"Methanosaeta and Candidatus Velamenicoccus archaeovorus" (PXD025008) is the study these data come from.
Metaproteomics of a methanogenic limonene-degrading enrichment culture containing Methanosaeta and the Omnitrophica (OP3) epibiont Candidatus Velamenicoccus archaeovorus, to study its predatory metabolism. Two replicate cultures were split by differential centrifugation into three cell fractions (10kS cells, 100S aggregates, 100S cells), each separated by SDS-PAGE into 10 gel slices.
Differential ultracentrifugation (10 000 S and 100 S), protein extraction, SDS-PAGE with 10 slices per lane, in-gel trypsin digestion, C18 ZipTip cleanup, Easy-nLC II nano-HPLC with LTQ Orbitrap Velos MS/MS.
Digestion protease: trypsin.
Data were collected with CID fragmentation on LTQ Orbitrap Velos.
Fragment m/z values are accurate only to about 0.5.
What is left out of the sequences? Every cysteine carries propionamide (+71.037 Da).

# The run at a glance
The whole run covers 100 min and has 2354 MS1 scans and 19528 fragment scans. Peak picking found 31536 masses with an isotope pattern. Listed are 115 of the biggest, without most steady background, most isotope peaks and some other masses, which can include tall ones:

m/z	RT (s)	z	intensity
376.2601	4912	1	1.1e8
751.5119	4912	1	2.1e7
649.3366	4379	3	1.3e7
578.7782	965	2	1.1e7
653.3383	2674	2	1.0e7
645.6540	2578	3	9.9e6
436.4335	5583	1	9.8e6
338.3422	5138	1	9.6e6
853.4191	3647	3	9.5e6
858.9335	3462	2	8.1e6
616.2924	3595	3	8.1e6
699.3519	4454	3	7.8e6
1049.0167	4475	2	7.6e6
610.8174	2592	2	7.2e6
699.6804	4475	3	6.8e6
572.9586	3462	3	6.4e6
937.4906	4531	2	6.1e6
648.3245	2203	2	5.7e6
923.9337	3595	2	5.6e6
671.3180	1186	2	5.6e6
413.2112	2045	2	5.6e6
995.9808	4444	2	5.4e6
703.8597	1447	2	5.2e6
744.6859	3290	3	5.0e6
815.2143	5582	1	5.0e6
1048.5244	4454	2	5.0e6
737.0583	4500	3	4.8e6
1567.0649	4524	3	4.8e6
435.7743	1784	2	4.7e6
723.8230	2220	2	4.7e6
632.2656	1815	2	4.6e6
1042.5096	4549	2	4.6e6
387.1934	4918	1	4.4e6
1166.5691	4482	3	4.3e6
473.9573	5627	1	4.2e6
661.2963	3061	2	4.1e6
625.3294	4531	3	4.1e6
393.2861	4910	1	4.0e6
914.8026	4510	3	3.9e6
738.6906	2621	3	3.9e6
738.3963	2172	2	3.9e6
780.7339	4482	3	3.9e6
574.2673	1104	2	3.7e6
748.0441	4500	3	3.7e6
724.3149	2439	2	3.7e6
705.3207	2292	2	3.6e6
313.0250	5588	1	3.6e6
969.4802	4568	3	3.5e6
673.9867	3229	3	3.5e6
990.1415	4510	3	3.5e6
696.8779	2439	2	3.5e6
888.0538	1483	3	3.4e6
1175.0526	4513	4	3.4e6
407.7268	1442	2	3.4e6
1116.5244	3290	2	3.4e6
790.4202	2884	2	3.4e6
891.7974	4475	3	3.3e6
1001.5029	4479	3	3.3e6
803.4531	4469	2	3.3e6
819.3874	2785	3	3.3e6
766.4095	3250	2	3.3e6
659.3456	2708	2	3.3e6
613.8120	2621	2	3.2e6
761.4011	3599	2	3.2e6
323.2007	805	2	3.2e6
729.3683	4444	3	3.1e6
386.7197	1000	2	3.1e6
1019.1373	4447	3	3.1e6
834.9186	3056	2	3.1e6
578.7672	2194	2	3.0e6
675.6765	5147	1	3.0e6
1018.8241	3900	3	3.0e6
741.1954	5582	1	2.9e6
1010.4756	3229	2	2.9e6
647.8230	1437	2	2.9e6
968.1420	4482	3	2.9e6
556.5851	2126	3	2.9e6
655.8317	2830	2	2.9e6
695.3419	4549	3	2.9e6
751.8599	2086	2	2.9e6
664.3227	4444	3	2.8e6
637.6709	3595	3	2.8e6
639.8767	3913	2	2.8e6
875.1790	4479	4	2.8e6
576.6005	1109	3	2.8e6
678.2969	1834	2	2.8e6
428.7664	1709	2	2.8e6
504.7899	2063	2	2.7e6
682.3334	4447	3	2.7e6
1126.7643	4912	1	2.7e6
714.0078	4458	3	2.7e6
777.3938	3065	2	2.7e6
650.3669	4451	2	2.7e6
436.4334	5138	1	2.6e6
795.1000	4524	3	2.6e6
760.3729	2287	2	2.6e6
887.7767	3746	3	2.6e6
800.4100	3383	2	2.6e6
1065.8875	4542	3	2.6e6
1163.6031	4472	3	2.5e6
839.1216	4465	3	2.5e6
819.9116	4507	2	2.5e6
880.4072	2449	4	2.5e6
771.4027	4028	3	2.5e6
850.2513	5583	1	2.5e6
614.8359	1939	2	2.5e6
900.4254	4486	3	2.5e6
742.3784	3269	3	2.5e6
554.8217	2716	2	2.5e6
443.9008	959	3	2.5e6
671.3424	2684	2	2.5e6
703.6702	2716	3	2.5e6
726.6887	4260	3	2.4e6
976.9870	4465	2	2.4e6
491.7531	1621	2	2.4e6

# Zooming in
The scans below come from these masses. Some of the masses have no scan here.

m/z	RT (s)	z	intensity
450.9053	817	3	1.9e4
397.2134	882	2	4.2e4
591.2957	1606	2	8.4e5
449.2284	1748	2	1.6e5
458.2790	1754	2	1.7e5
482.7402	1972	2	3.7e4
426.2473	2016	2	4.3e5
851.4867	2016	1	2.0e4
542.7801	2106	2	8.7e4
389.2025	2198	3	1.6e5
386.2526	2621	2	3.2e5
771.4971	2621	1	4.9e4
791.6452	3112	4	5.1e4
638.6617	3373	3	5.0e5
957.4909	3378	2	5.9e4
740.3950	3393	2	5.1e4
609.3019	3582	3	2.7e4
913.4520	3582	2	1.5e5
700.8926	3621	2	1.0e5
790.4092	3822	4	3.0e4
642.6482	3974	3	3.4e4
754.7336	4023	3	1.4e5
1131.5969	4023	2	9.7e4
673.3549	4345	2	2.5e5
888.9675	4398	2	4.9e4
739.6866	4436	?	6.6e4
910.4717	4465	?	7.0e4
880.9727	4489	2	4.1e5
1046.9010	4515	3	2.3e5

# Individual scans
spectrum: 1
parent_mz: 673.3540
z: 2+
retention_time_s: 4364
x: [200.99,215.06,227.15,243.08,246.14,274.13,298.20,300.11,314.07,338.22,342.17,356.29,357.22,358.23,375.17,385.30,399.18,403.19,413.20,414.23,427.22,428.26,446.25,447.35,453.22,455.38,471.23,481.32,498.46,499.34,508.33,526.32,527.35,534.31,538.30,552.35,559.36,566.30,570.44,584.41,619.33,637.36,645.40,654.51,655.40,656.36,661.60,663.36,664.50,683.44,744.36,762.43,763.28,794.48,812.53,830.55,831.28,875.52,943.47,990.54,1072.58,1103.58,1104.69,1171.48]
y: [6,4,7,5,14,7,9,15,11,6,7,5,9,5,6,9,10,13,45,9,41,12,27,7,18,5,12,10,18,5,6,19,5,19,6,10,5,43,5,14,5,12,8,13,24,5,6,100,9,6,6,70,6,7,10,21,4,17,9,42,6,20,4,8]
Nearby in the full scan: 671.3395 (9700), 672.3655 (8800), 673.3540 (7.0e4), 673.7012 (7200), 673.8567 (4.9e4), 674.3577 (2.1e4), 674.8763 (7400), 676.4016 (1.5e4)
Ion assignments: 274.13 y2 +VR, 403.19 y3 +E, 534.31 y4 +M, 663.36 y5 +E, 762.43 y6 +V, 875.52 y7 +L, 990.54 y8 +D, 1103.58 y9 +I, 552.35 y9(2+), 243.08 b2 +EL, 356.29 b3 +I, 471.23 b4 +D, 584.41 b5 +L, 683.44 b6 +V, 812.53 b7 +E, 943.47 b8 +M, 1072.58 b9 +E, 385.30 y3-18, 645.40 y5-18, 744.36 y6-18, 338.22 b3-18, 453.22 b4-18, 566.30 b5-18, 794.48 b7-18, 215.06 a2, 655.40 a6, 763.28 y6 M+1, 1104.69 y9 M+1
Likeliest peptide: ELIDLVEMEVR
Confidence: 99%

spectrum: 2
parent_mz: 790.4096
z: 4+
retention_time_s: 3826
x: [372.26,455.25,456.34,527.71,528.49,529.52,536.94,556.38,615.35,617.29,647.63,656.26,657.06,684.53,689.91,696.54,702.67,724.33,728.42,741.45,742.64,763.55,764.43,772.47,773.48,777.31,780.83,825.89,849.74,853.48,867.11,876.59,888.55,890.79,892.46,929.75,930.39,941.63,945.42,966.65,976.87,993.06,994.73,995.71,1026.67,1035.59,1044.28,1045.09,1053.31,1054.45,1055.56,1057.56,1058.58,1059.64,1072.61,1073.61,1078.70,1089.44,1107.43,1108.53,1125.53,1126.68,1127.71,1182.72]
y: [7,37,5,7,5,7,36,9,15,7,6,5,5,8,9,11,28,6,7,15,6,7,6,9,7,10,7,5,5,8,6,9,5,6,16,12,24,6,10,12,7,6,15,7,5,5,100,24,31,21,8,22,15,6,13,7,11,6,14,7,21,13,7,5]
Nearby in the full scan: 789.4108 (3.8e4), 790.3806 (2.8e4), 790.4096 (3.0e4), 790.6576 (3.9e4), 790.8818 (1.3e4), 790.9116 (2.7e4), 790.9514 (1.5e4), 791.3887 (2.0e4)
Ion assignments: 372.26 y3 +PQK, 684.53 y6 +AQI, 741.45 y7 +G, 888.55 y8 +F, 1072.61 y10 +PS, 536.94 y10(2+), 1053.31 y19(2+), 702.67 y19(3+), 724.33 b6, 689.91 b13(2+), 763.55 b14(2+) +F, 945.42 b17(2+) +PHE, 994.73 b18(2+) +V, 1044.28 b19(2+) +V, 892.46 b25(3+), 742.64 y7 M+1, 1073.61 y10 M+1
Likeliest peptide: DRFSFAVGSSPQVFPHEVVPSFGAQIPQK
Confidence: 99%

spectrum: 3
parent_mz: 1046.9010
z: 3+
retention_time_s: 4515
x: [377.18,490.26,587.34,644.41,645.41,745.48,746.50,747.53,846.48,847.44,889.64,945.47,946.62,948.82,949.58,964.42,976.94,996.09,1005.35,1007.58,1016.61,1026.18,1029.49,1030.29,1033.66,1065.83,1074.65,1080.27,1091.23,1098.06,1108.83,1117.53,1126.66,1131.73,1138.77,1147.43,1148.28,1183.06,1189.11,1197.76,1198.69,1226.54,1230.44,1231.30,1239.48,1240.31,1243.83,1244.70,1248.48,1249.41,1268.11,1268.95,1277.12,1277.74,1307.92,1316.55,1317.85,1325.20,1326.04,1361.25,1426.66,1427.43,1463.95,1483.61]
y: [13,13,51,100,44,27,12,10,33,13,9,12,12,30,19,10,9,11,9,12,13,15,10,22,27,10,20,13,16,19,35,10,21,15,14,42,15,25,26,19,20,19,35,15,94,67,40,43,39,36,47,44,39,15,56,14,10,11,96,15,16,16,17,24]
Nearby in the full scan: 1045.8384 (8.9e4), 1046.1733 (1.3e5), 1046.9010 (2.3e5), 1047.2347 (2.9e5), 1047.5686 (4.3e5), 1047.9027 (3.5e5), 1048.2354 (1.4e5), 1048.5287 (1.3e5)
Ion assignments: 644.41 y6, 745.48 y7 +T, 846.48 y8 +T, 1074.65 y10 +EV, 948.82 y18(2+), 1005.35 y19(2+) +I, 1183.06 y23(2+), 377.18 b3 +NVY, 1016.61 b10, 1243.83 b12 +NI, 1147.43 b22(2+), 1197.76 b23(2+) +T, 1248.48 b24(2+) +T, 996.09 y19-18(2+), 1239.48 b24-18(2+), 490.26 b4 or y4, 587.34 y5 or b5, 945.47 y9 or b9, 1098.06 y21(2+) or b21(2+), 1277.12 y25(2+) or b25(2+), 1325.20 y26(2+) or b26(2+), 645.41 y6 M+1, 746.50 y7 M+1, 847.44 y8 M+1
Likeliest peptide: NVYIPTSLGANIPLAQLADIEVTTGPAMIR
Confidence: 90%

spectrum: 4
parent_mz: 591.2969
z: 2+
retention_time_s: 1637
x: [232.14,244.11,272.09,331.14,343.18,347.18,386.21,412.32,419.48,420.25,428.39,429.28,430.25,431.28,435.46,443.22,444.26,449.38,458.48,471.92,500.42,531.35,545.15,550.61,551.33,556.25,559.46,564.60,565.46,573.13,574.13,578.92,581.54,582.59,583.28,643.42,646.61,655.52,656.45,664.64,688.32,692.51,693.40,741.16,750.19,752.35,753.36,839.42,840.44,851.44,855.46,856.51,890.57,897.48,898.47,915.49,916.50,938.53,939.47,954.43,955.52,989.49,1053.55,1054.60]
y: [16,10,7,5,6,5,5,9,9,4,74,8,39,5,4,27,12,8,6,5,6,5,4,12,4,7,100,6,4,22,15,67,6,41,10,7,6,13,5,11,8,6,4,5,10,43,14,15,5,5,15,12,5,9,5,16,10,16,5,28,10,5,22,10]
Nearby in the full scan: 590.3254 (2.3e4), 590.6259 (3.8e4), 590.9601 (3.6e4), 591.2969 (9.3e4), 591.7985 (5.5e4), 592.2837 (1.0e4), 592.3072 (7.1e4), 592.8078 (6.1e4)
Ion assignments: 244.11 y2 +PK, 331.14 y3 +S, 430.25 y4 +V, 839.42 y7 +FM[Oxidation]D, 954.43 y8 +D, 1053.55 y9 +V, 343.18 b3 +KVD, 752.35 b6 +FM[Oxidation]D, 851.44 b7 +V, 938.53 b8 +S, 412.32 y4-18, 582.59 parent-18(2+), 431.28 y4 M+1, 753.36 b6 M+1, 840.44 y7 M+1, 939.47 b8 M+1, 955.52 y8 M+1, 1054.60 y9 M+1
Likeliest peptide: KVDFM[Oxidation]DVSPK
Confidence: 99%

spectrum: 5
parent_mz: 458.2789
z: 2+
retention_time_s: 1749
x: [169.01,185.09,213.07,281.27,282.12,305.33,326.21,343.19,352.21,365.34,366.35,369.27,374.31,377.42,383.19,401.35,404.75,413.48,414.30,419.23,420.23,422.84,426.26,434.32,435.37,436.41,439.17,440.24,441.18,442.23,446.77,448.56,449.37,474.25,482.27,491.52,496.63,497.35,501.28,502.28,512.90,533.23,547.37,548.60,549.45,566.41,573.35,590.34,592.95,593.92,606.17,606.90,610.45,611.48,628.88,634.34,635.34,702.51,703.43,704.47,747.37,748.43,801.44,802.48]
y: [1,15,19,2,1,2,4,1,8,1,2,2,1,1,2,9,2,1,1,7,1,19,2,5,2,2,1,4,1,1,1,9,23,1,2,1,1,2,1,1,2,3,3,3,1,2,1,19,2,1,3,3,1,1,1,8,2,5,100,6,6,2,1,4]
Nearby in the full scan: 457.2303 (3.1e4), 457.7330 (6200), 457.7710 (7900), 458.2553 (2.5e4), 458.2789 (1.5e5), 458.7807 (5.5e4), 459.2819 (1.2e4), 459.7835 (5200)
Ion assignments: 434.32 y4, 533.23 y5 +V, 590.34 y6 +G, 703.43 y7 +I, 352.21 y7(2+), 802.48 y8 +V, 213.07 b2 +IV, 326.21 b3 +I, 185.09 a2, 449.37 parent-18(2+), 435.37 y4 M+1, 704.47 y7 M+1
Likeliest peptide: IVIGVESAK
Confidence: 99%

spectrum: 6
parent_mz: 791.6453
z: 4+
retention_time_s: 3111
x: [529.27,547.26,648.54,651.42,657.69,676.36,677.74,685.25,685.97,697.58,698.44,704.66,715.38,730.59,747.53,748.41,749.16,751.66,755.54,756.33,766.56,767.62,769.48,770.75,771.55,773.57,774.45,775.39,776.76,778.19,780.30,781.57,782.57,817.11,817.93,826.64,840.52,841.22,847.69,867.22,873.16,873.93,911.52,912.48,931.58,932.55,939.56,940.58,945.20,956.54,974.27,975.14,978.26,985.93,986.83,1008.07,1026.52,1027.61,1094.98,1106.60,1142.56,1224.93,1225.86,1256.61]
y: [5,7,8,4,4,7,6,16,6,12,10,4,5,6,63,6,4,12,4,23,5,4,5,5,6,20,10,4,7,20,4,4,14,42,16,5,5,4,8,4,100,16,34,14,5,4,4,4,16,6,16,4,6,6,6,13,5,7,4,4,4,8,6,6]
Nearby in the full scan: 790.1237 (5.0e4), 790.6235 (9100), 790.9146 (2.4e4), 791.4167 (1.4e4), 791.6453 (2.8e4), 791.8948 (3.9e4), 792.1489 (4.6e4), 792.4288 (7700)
Ion assignments: 648.54 y10(2+), 747.53 y12(2+) +VV, 847.69 y14(2+) +TV, 817.11 y20(3+), 873.16 y22(3+) +PA, 911.52 y23(3+) +D, 945.20 y24(3+) +T, 547.26 b6, 529.27 b6-18, 1224.93 y20(2+) or b23(2+)
Likeliest peptide: AATSTDPAPYSMM[Oxidation]ETVVVLKPQNEWRPK isolated at M+1
Confidence: 55%
Also possible: AATSTDPAPYSM[Oxidation]METVVVLKPQNEWRPK isolated at M+1 (confidence 30%); AATSTDPAPYSMM[Oxidation]ETVVVLKPQN[Deamidated]EWRPK (confidence 10%)

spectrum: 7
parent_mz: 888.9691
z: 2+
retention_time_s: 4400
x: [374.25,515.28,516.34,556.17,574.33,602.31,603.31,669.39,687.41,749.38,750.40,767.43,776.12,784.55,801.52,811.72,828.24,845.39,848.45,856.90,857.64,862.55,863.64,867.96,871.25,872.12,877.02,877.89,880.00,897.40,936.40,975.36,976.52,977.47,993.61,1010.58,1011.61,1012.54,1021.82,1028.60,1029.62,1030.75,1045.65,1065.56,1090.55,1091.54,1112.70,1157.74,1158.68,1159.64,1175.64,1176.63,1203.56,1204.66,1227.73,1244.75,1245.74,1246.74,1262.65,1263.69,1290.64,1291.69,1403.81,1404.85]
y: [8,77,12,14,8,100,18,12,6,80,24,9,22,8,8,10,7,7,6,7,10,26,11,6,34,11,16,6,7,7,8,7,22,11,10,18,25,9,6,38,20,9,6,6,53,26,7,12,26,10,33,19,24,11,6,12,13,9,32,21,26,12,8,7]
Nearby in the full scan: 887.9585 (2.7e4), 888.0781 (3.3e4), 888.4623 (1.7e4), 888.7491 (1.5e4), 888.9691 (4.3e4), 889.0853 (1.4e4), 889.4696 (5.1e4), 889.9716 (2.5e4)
Ion assignments: 515.28 y5, 602.31 y6 +S, 749.38 y7 +F, 862.55 y8 +I, 976.52 y9 +N, 1090.55 y10 +N, 1203.56 y11 +I, 1290.64 y12 +S, 1403.81 y13 +L, 776.12 y14(2+) +M[Oxidation], 374.25 b3 +LLM[Oxidation], 574.33 b5 +LS, 687.41 b6 +I, 801.52 b7 +N, 1028.60 b9 +NI, 1175.64 b10 +F, 1262.65 b11 +S, 845.39 y8-17, 669.39 b6-18, 784.55 b7-17, 897.40 b8-18, 1010.58 b9-18, 1011.61 b9-17, 1157.74 b10-18, 1158.68 b10-17, 1244.75 b11-18, 1245.74 b11-17, 880.00 parent-18(2+), 516.34 y5 M+1, 603.31 y6 M+1, 750.40 y7 M+1, 863.64 y8 M+1, 977.47 y9 M+1, 1012.54 b9-17 M+1, 1029.62 b9 M+1, 1091.54 y10 M+1, 1159.64 b10-17 M+1, 1176.63 b10 M+1, 1204.66 y11 M+1, 1246.74 b11-17 M+1, 1263.69 b11 M+1, 1291.69 y12 M+1, 1404.85 y13 M+1
Likeliest peptide: LLM[Oxidation]LSINNIFSPADGR
Confidence: 99%

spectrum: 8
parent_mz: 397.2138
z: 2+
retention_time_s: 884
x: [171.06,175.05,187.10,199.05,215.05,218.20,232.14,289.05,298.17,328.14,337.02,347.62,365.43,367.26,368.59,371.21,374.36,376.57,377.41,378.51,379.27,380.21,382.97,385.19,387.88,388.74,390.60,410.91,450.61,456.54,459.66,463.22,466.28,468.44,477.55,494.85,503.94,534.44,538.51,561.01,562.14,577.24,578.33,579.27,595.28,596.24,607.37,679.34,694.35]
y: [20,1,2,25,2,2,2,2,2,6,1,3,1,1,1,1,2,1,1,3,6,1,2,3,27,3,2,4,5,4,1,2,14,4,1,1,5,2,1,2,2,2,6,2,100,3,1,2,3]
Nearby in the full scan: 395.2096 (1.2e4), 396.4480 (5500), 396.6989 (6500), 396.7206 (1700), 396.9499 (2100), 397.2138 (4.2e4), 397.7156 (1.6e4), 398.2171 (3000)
Ion assignments: 232.14 y2 +GR, 466.28 y4 +AY, 595.28 y5 +E, 298.17 y5(2+), 694.35 y6 +V, 199.05 b2 +VV, 328.14 b3 +E, 215.05 y2-17, 577.24 y5-18, 578.33 y5-17, 171.06 a2, 387.88 parent-18(2+), 579.27 y5-17 M+1, 596.24 y5 M+1
Likeliest peptide: VVEAYGR
Confidence: 98%

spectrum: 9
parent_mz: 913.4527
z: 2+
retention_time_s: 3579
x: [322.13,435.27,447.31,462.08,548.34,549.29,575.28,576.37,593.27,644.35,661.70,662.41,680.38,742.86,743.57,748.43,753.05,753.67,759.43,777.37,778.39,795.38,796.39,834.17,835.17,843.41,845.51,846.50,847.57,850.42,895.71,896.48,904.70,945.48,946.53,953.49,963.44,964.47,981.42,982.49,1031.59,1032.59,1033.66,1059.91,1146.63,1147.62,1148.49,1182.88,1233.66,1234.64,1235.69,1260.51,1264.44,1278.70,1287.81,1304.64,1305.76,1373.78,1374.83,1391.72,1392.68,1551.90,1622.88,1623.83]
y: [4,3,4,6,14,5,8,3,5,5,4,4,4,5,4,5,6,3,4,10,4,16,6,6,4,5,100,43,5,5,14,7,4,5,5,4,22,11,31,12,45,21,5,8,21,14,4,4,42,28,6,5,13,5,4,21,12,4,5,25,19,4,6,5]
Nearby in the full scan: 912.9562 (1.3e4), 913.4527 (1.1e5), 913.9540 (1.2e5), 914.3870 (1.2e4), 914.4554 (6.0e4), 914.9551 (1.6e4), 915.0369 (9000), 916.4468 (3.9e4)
Ion assignments: 447.31 y5, 548.34 y6 +T, 748.43 y8 +SL, 845.51 y9 +P, 1031.59 y10 +W, 1146.63 y11 +D, 1233.66 y12 +S, 1304.64 y13 +A, 1391.72 y14 +S, 753.05 y15(2+) +L, 322.13 b3 +TGY, 435.27 b4 +L, 593.27 b6 +SA, 680.38 b7 +S, 795.38 b8 +D, 981.42 b9 +W, 1278.70 b12 +PSL, 1551.90 b15 +TTA, 1622.88 b16 +A, 644.35 y7-17, 1373.78 y14-18, 575.28 b6-18, 662.41 b7-18, 777.37 b8-18, 963.44 b9-18, 953.49 a9, 549.29 y6 M+1, 576.37 b6-18 M+1, 796.39 b8 M+1, 846.50 y9 M+1, 964.47 b9-18 M+1, 982.49 b9 M+1, 1032.59 y10 M+1, 1147.62 y11 M+1, 1234.64 y12 M+1, 1305.76 y13 M+1, 1392.68 y14 M+1, 1623.83 b16 M+1
Likeliest peptide: TGYLSASDWPSLTTAAGK
Confidence: 99%

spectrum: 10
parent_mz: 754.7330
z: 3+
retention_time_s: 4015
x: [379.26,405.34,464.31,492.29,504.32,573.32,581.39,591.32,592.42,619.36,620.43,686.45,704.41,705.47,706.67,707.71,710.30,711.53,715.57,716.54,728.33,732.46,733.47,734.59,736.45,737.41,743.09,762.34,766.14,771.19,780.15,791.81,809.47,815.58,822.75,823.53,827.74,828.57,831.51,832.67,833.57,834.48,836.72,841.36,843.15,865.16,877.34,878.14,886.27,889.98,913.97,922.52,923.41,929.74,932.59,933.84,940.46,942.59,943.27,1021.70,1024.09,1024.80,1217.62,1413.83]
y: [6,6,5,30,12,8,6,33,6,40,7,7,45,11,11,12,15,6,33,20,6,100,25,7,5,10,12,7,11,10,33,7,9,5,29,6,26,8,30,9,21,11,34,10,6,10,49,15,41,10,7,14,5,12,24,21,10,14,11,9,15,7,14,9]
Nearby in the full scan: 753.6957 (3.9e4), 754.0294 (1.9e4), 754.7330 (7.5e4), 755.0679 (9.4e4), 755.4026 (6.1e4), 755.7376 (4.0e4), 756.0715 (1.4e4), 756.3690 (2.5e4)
Ion assignments: 405.34 y4, 504.32 y5 +V, 619.36 y6 +D, 732.46 y7 +I, 831.51 y8 +V, 932.59 y9 +T, 715.57 y14(2+), 780.15 y15(2+) +E, 836.72 y16(2+) +I, 886.27 y17(2+) +V, 942.59 y18(2+) +I, 1024.09 y19(2+) +Y, 379.26 b4, 492.29 b5 +I, 591.32 b6 +V, 704.41 b7 +I, 833.57 b8 +E, 1217.62 b12, 766.14 b15(2+) +LTV, 822.75 b16(2+) +I, 929.74 b18(2+) +DV, 771.19 y15-18(2+), 573.32 b6-18, 686.45 b7-18, 815.58 b8-18, 464.31 a5, 592.42 b6 M+1, 620.43 y6 M+1, 705.47 b7 M+1, 733.47 y7 M+1, 832.67 y8 M+1, 834.48 b8 M+1
Likeliest peptide: SGAYIVIEPTEGLTVIDVNSGK
Confidence: 99%

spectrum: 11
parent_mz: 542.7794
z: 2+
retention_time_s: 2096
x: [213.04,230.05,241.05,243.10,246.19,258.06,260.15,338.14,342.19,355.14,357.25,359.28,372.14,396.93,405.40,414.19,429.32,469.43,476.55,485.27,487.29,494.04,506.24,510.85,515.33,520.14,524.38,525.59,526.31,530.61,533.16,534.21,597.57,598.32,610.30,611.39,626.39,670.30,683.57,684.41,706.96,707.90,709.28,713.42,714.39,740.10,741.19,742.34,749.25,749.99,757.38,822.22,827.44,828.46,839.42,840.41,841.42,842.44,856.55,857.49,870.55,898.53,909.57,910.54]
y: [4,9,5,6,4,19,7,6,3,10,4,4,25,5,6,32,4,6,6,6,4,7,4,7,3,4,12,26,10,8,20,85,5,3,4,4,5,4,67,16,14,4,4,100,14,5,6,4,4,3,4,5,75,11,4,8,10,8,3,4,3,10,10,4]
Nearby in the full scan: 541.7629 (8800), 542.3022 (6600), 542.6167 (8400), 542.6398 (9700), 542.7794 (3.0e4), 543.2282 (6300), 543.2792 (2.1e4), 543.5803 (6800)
Ion assignments: 246.19 y2 +AR, 359.28 y3 +L, 487.29 y4 +Q, 713.42 y6 +PE, 357.25 y6(2+), 827.44 y7 +N, 414.19 y7(2+), 898.53 y8 +A, 258.06 b2 +WA, 372.14 b3 +N, 839.42 b7, 342.19 y3-17, 355.14 b3-17, 709.28 b6-17, 230.05 a2, 534.21 parent-18(2+), 714.39 y6 M+1, 828.46 y7 M+1
Likeliest peptide: WANPEQLAR
Confidence: 99%

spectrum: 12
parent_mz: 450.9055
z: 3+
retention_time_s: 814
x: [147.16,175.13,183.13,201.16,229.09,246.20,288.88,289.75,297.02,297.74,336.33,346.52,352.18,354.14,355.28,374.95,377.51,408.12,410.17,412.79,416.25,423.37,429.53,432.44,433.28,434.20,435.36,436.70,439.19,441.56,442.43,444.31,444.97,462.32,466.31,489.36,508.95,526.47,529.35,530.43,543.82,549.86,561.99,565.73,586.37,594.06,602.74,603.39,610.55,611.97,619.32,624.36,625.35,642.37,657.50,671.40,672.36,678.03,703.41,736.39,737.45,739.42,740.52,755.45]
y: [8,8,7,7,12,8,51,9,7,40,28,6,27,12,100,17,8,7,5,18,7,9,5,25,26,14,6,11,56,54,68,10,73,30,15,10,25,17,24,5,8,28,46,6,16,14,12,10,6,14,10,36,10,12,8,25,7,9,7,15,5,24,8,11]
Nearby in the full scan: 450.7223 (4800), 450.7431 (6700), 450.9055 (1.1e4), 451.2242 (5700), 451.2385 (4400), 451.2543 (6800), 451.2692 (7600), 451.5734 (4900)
Ion assignments: 147.16 y1 +K, 466.31 y3 +YR, 297.74 y4(2+) +Q, 355.28 y5(2+) +D, 412.79 y6(2+) +D, 462.32 y7(2+) +V, 526.47 y8(2+) +K, 561.99 y9(2+) +A, 229.09 b2 +EV, 642.37 b6, 410.17 b4-18, 201.16 a2, 444.97 parent-18(3+)
Likeliest peptide: EVAKVDDQYRK
Confidence: 99%

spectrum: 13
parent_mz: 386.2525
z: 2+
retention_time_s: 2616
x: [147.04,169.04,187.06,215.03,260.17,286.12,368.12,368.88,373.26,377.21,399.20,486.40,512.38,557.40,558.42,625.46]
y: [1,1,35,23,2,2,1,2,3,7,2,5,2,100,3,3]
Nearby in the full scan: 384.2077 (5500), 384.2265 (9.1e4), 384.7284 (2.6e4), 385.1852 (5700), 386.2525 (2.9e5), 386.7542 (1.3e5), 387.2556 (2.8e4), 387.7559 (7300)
Ion assignments: 147.04 y1 +K, 260.17 y2 +I, 373.26 y3 +L, 486.40 y4 +L, 557.40 y5 +A, 215.03 b2 +DV, 286.12 b3 +A, 399.20 b4 +L, 512.38 b5 +L, 625.46 b6 +I, 187.06 a2, 377.21 parent-18(2+), 558.42 y5 M+1
Likeliest peptide: DVALLIK
Confidence: 99%

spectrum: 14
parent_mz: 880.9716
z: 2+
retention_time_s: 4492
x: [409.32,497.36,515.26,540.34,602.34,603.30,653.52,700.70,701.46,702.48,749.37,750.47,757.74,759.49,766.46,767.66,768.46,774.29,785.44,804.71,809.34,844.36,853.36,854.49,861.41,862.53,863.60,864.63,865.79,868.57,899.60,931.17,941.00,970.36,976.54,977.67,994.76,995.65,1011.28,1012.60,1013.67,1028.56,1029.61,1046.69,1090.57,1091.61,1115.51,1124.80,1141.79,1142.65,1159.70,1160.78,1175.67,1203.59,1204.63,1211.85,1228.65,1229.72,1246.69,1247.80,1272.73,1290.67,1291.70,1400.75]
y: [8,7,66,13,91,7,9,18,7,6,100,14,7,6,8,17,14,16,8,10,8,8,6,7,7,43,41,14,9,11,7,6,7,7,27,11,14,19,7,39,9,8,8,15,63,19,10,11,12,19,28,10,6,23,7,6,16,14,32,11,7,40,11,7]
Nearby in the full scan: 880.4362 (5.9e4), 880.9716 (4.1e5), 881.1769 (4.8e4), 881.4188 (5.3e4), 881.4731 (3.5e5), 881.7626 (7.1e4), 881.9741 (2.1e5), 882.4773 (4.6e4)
Relative to scan 7, this peptide measures about 16.00 Da lighter. Shared peaks include scan 7's y5, y6, y7, y8, y9, y10, y11 and y12. Shifted by that mass: scan 7's b7 to 785.44, b9 to 1012.60, b10 to 1159.70, b11 to 1246.69.
Ion assignments: 515.26 y5, 602.34 y6 +S, 749.37 y7 +F, 862.53 y8 +I, 976.54 y9 +N, 1090.57 y10 +N, 1203.59 y11 +I, 1290.67 y12 +S, 785.44 b7, 899.60 b8 +N, 1012.60 b9 +I, 1159.70 b10 +F, 1246.69 b11 +S, 497.36 y5-18, 844.36 y8-18, 1272.73 y12-18, 540.34 b5-18, 653.52 b6-18, 995.65 b9-17, 1142.65 b10-17, 1228.65 b11-18, 603.30 y6 M+1, 750.47 y7 M+1, 977.67 y9 M+1, 1013.67 b9 M+1, 1091.61 y10 M+1, 1160.78 b10 M+1, 1204.63 y11 M+1, 1247.80 b11 M+1, 1291.70 y12 M+1
Likeliest peptide: LLMLSINNIFSPADGR
Confidence: 99%

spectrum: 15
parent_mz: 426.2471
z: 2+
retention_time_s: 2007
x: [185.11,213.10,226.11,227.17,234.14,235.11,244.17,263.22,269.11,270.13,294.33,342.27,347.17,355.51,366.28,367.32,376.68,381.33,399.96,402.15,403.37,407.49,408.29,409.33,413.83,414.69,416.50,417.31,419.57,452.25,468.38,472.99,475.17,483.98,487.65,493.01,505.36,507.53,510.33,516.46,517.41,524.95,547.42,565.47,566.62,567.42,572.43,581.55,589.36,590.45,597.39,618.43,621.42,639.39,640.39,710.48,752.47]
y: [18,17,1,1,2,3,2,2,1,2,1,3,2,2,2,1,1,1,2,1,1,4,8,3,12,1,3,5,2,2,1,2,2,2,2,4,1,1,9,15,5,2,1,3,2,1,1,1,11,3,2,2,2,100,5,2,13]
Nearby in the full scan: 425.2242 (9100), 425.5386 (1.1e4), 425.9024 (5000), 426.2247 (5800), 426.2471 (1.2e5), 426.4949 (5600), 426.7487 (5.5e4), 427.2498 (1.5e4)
Ion assignments: 234.14 y2 +SK, 510.33 y4 +YL, 639.39 y5 +E, 752.47 y6 +L, 213.10 b2 +VL, 342.27 b3 +E, 618.43 b5 +YL, 185.11 a2, 417.31 parent-18(2+), 640.39 y5 M+1
Likeliest peptide: VLEYLSK
Confidence: 99%

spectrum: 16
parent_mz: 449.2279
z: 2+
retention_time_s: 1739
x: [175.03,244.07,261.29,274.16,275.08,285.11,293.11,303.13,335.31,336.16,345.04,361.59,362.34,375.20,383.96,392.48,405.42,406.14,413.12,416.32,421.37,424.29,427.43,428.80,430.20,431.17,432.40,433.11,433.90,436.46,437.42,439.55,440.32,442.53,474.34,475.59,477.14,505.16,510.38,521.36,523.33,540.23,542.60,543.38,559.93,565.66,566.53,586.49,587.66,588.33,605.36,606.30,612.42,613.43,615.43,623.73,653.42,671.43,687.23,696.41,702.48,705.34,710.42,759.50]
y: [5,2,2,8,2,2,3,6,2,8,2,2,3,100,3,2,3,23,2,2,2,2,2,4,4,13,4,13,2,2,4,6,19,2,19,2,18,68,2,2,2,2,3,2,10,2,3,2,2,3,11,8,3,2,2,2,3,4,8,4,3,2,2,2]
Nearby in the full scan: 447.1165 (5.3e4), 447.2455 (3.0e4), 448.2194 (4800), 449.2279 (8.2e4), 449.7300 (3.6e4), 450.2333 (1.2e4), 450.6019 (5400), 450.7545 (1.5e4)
Ion assignments: 175.03 y1 +R, 274.16 y2 +V, 375.20 y3 +T, 474.34 y4 +V, 605.36 y5 +M, 303.13 y5(2+), 293.11 b2 +EY, 588.33 y5-17, 406.14 b3-18, 505.16 b4-18, 705.34 b6-18, 440.32 parent-18(2+)
Likeliest peptide: EYMVTVR
Confidence: 85%

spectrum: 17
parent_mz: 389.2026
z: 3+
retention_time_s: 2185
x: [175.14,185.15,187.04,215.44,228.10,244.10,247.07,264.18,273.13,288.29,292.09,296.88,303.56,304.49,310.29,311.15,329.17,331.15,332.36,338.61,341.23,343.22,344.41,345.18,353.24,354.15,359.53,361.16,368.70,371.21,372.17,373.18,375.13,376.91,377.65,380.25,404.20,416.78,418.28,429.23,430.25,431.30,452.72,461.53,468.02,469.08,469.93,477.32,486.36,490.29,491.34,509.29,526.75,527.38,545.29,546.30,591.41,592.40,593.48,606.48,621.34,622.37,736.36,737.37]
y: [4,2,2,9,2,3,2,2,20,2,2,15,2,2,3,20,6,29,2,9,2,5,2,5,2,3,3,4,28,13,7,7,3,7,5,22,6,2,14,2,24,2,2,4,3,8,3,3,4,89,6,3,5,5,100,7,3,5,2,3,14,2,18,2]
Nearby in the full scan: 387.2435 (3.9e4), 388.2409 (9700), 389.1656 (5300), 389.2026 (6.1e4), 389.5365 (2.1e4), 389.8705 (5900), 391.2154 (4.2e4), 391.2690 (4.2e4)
Against scan 4, the neutral mass is about 15.99 Da lighter. The peaks in common include that scan's b3, y2, y3 and y4. Moved by the same mass: that scan's b6 to 736.36.
Ion assignments: 244.10 y2 +PK, 331.15 y3 +S, 430.25 y4 +V, 545.29 y5 +D, 273.13 y5(2+), 338.61 y6(2+) +M, 228.10 b2 +KV, 343.22 b3 +D, 490.29 b4 +F, 621.34 b5 +M, 311.15 b5(2+), 736.36 b6 +D, 368.70 b6(2+), 418.28 b7(2+) +V, 431.30 y4 M+1, 491.34 b4 M+1, 546.30 y5 M+1, 622.37 b5 M+1, 737.37 b6 M+1
Likeliest peptide: KVDFMDVSPK
Confidence: 99%

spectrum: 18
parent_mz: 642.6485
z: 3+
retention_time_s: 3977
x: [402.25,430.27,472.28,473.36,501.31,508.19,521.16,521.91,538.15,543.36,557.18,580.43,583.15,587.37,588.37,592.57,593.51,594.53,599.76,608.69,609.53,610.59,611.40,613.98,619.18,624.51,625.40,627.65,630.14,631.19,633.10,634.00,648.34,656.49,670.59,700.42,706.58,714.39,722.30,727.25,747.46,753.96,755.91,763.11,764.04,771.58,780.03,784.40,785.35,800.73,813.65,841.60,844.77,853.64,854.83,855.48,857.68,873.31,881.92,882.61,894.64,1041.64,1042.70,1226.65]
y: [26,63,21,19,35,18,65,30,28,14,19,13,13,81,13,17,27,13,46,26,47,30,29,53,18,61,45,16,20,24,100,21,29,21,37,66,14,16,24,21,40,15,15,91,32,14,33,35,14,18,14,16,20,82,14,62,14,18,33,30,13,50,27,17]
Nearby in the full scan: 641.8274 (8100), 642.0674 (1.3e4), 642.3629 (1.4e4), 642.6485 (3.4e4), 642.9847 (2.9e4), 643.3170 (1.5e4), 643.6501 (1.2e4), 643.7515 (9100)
Ion assignments: 402.25 y3 +INR, 587.37 y5 +NA, 700.42 y6 +L, 813.65 y7 +I, 580.43 y10(2+) +TCA, 722.30 y12(2+) +FH, 780.03 y13(2+) +D, 853.64 y14(2+) +F, 881.92 y15(2+) +G, 630.14 b5, 557.18 b9(2+), 1226.65 b10 +I, 613.98 b10(2+), 670.59 b11(2+) +L, 727.25 b12(2+) +N, 763.11 b13(2+) +A, 753.96 b13-18(2+), 588.37 y5 M+1
Likeliest peptide: YGFDFHTCAILNAINR
Confidence: 99%

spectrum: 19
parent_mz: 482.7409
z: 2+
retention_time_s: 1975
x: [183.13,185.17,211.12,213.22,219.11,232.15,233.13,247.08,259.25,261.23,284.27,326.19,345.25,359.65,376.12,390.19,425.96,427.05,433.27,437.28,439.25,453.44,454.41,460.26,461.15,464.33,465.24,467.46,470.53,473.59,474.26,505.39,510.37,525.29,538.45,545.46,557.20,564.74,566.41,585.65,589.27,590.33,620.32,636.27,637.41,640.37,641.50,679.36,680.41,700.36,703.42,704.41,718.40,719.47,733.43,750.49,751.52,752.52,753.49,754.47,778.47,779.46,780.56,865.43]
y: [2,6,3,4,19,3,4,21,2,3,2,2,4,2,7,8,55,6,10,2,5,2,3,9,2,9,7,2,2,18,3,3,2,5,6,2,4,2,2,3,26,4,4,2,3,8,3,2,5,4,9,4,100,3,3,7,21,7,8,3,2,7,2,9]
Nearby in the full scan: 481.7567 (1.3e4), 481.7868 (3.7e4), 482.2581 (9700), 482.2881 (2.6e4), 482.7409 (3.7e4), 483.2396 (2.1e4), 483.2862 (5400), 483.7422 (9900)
Ion assignments: 232.15 y2 +GR, 345.25 y3 +L, 460.26 y4 +D, 589.27 y5 +E, 718.40 y6 +E, 865.43 y7 +F, 433.27 y7(2+), 247.08 b2 +VF, 376.12 b3 +E, 620.32 b5 +ED, 733.43 b6 +L, 700.36 y6-18, 219.11 a2, 473.59 parent-18(2+), 461.15 y4 M+1, 590.33 y5 M+1, 719.47 y6 M+1
Likeliest peptide: VFEEDLGR
Confidence: 99%

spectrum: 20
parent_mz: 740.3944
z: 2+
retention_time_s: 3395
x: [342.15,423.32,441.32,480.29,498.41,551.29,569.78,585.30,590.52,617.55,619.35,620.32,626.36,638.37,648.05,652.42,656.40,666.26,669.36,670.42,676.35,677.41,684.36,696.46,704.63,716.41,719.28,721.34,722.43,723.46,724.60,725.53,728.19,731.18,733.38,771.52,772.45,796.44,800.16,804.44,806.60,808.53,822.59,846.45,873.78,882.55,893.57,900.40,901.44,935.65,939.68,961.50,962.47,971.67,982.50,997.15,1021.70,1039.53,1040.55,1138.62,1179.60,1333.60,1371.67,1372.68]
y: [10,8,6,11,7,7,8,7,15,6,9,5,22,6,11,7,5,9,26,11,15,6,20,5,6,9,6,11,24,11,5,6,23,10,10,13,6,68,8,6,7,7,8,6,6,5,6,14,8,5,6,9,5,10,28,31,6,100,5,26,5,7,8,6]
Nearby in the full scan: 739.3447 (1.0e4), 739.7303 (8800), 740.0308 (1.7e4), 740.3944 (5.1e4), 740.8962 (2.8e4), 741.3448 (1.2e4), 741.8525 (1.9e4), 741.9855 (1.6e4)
Ion assignments: 551.29 y5, 652.42 y6 +T, 796.44 y8 +GS, 982.50 y9 +W, 1039.53 y10 +G, 1138.62 y11 +V, 569.78 y11(2+), 626.36 y12(2+) +L, 676.35 y13(2+) +V, 342.15 b3 +EVL, 441.32 b4 +V, 498.41 b5 +G, 684.36 b6 +W, 1333.60 b13, 721.34 y7-18, 722.43 y7-17, 423.32 b4-18, 480.29 b5-18, 666.26 b6-18, 656.40 a6, 723.46 y7-17 M+1, 1040.55 y10 M+1
Likeliest peptide: EVLVGWGSTYGALK
Confidence: 99%

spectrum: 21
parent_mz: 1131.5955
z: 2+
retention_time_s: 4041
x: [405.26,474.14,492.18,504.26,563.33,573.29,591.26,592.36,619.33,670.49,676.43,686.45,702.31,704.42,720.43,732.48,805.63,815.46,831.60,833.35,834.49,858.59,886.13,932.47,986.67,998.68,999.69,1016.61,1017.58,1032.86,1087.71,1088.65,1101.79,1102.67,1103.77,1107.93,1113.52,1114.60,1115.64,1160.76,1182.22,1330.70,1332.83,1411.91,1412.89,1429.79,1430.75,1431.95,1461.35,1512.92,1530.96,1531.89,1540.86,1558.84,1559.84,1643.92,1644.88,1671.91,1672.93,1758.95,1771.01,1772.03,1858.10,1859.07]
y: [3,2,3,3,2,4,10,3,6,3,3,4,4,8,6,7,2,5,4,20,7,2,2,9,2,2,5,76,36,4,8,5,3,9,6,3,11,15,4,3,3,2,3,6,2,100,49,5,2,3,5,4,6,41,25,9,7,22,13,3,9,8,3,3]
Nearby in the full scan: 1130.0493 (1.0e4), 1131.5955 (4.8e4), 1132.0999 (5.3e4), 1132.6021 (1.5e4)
The same neutral mass as scan 10, in a different charge state and at about the same time. Recurring here: that scan's b8, y4, y5, y6, y7, y8, y9 and y17(2+).
Ion assignments: 405.26 y4, 504.26 y5 +V, 619.33 y6 +D, 732.48 y7 +I, 831.60 y8 +V, 932.47 y9 +T, 1102.67 y11 +GL, 1332.83 y13 +TE, 1429.79 y14 +P, 1558.84 y15 +E, 1671.91 y16 +I, 1771.01 y17 +V, 886.13 y17(2+), 492.18 b5, 591.26 b6 +V, 704.42 b7 +I, 833.35 b8 +E, 1330.70 b13, 1530.96 b15 +TV, 1643.92 b16 +I, 1758.95 b17 +D, 1858.10 b18 +V, 1411.91 y14-18, 1540.86 y15-18, 474.14 b5-18, 573.29 b6-18, 686.45 b7-18, 815.46 b8-18, 1512.92 b15-18, 563.33 a6, 676.43 a7, 592.36 b6 M+1, 834.49 b8 M+1, 1103.77 y11 M+1, 1412.89 y14-18 M+1, 1430.75 y14 M+1, 1531.89 b15 M+1, 1559.84 y15 M+1, 1644.88 b16 M+1, 1672.93 y16 M+1, 1772.03 y17 M+1, 1859.07 b18 M+1
Likeliest peptide: SGAYIVIEPTEGLTVIDVNSGK
Confidence: 99%

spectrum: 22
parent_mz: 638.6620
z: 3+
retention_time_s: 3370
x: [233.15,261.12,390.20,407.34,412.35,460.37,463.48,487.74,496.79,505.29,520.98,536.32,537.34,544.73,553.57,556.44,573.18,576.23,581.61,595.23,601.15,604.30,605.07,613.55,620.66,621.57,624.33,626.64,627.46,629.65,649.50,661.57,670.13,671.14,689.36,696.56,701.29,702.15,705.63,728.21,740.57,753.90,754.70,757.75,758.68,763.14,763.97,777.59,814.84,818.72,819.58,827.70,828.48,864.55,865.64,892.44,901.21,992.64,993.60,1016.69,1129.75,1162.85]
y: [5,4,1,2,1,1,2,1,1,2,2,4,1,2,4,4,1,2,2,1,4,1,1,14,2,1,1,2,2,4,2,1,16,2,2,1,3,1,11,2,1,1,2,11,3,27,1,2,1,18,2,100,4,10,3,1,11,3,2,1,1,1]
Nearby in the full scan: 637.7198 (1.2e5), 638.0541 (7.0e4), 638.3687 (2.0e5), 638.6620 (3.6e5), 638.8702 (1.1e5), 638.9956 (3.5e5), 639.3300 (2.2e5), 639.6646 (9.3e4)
Ion assignments: 520.98 y9(2+), 613.55 y11(2+) +NA, 670.13 y12(2+) +L, 705.63 y13(2+) +A, 763.14 y14(2+) +D, 827.70 y15(2+) +E, 901.21 y16(2+) +F, 601.15 y16(3+), 261.12 b2 +LF, 233.15 a2, 818.72 y15-18(2+) or y15-17(2+)
Likeliest peptide: LFEDALNADNHTLTLAR
Confidence: 99%

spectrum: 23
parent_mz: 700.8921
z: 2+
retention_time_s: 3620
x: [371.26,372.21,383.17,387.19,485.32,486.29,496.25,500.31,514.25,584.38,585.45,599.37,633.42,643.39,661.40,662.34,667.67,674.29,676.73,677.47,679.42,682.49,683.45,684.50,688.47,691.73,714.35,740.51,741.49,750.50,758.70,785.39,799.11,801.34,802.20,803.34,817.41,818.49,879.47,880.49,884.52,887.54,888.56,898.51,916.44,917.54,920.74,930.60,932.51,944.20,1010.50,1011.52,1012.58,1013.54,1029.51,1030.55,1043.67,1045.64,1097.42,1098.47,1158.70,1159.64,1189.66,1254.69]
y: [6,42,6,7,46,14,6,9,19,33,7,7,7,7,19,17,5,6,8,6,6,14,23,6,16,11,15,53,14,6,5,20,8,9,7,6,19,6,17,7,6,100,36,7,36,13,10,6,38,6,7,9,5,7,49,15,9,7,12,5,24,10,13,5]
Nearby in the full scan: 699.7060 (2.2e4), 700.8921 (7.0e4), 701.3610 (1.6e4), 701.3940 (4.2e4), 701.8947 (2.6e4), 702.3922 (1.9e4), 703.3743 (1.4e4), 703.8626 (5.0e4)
Ion assignments: 372.21 y3 +PQK, 485.32 y4 +L, 584.38 y5 +V, 683.45 y6 +V, 740.51 y7 +G, 887.54 y8 +F, 1043.67 y10 +GV, 1158.70 y11 +D, 514.25 b5, 661.40 b6 +F, 817.41 b8 +GV, 916.44 b9 +V, 1029.51 b10 +L, 1254.69 b12 +PQ, 496.25 b5-18, 643.39 b6-18, 898.51 b9-18, 1011.52 b10-18, 387.19 a4, 633.42 a6, 691.73 parent-18(2+), 585.45 y5 M+1, 684.50 y6 M+1, 741.49 y7 M+1, 818.49 b8 M+1, 888.56 y8 M+1, 917.54 b9 M+1, 1030.55 b10 M+1, 1159.64 y11 M+1
Likeliest peptide: LEDGVFGVVLPQK
Confidence: 99%

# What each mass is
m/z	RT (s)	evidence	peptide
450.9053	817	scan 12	EVAKVDDQYRK
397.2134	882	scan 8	VVEAYGR
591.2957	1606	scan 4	KVDFM[Oxidation]DVSPK
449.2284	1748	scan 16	EYMVTVR
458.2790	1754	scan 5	IVIGVESAK
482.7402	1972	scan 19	VFEEDLGR
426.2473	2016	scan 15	VLEYLSK
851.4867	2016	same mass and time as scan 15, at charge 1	VLEYLSK
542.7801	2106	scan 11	WANPEQLAR
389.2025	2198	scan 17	KVDFMDVSPK
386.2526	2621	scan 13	DVALLIK
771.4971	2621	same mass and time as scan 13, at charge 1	DVALLIK
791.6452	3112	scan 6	AATSTDPAPYSMM[Oxidation]ETVVVLKPQNEWRPK isolated at M+1 (modification uncertain)
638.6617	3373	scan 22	LFEDALNADNHTLTLAR
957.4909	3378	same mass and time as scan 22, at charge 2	LFEDALNADNHTLTLAR
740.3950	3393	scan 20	EVLVGWGSTYGALK
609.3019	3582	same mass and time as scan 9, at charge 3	TGYLSASDWPSLTTAAGK
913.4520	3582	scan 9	TGYLSASDWPSLTTAAGK
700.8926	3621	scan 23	LEDGVFGVVLPQK
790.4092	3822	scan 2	DRFSFAVGSSPQVFPHEVVPSFGAQIPQK
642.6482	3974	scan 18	YGFDFHTCAILNAINR
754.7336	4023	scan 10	SGAYIVIEPTEGLTVIDVNSGK
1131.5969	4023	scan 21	SGAYIVIEPTEGLTVIDVNSGK
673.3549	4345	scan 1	ELIDLVEMEVR
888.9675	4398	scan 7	LLM[Oxidation]LSINNIFSPADGR
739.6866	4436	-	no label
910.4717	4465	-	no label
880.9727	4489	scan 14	LLMLSINNIFSPADGR
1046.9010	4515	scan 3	NVYIPTSLGANIPLAQLADIEVTTGPAMIR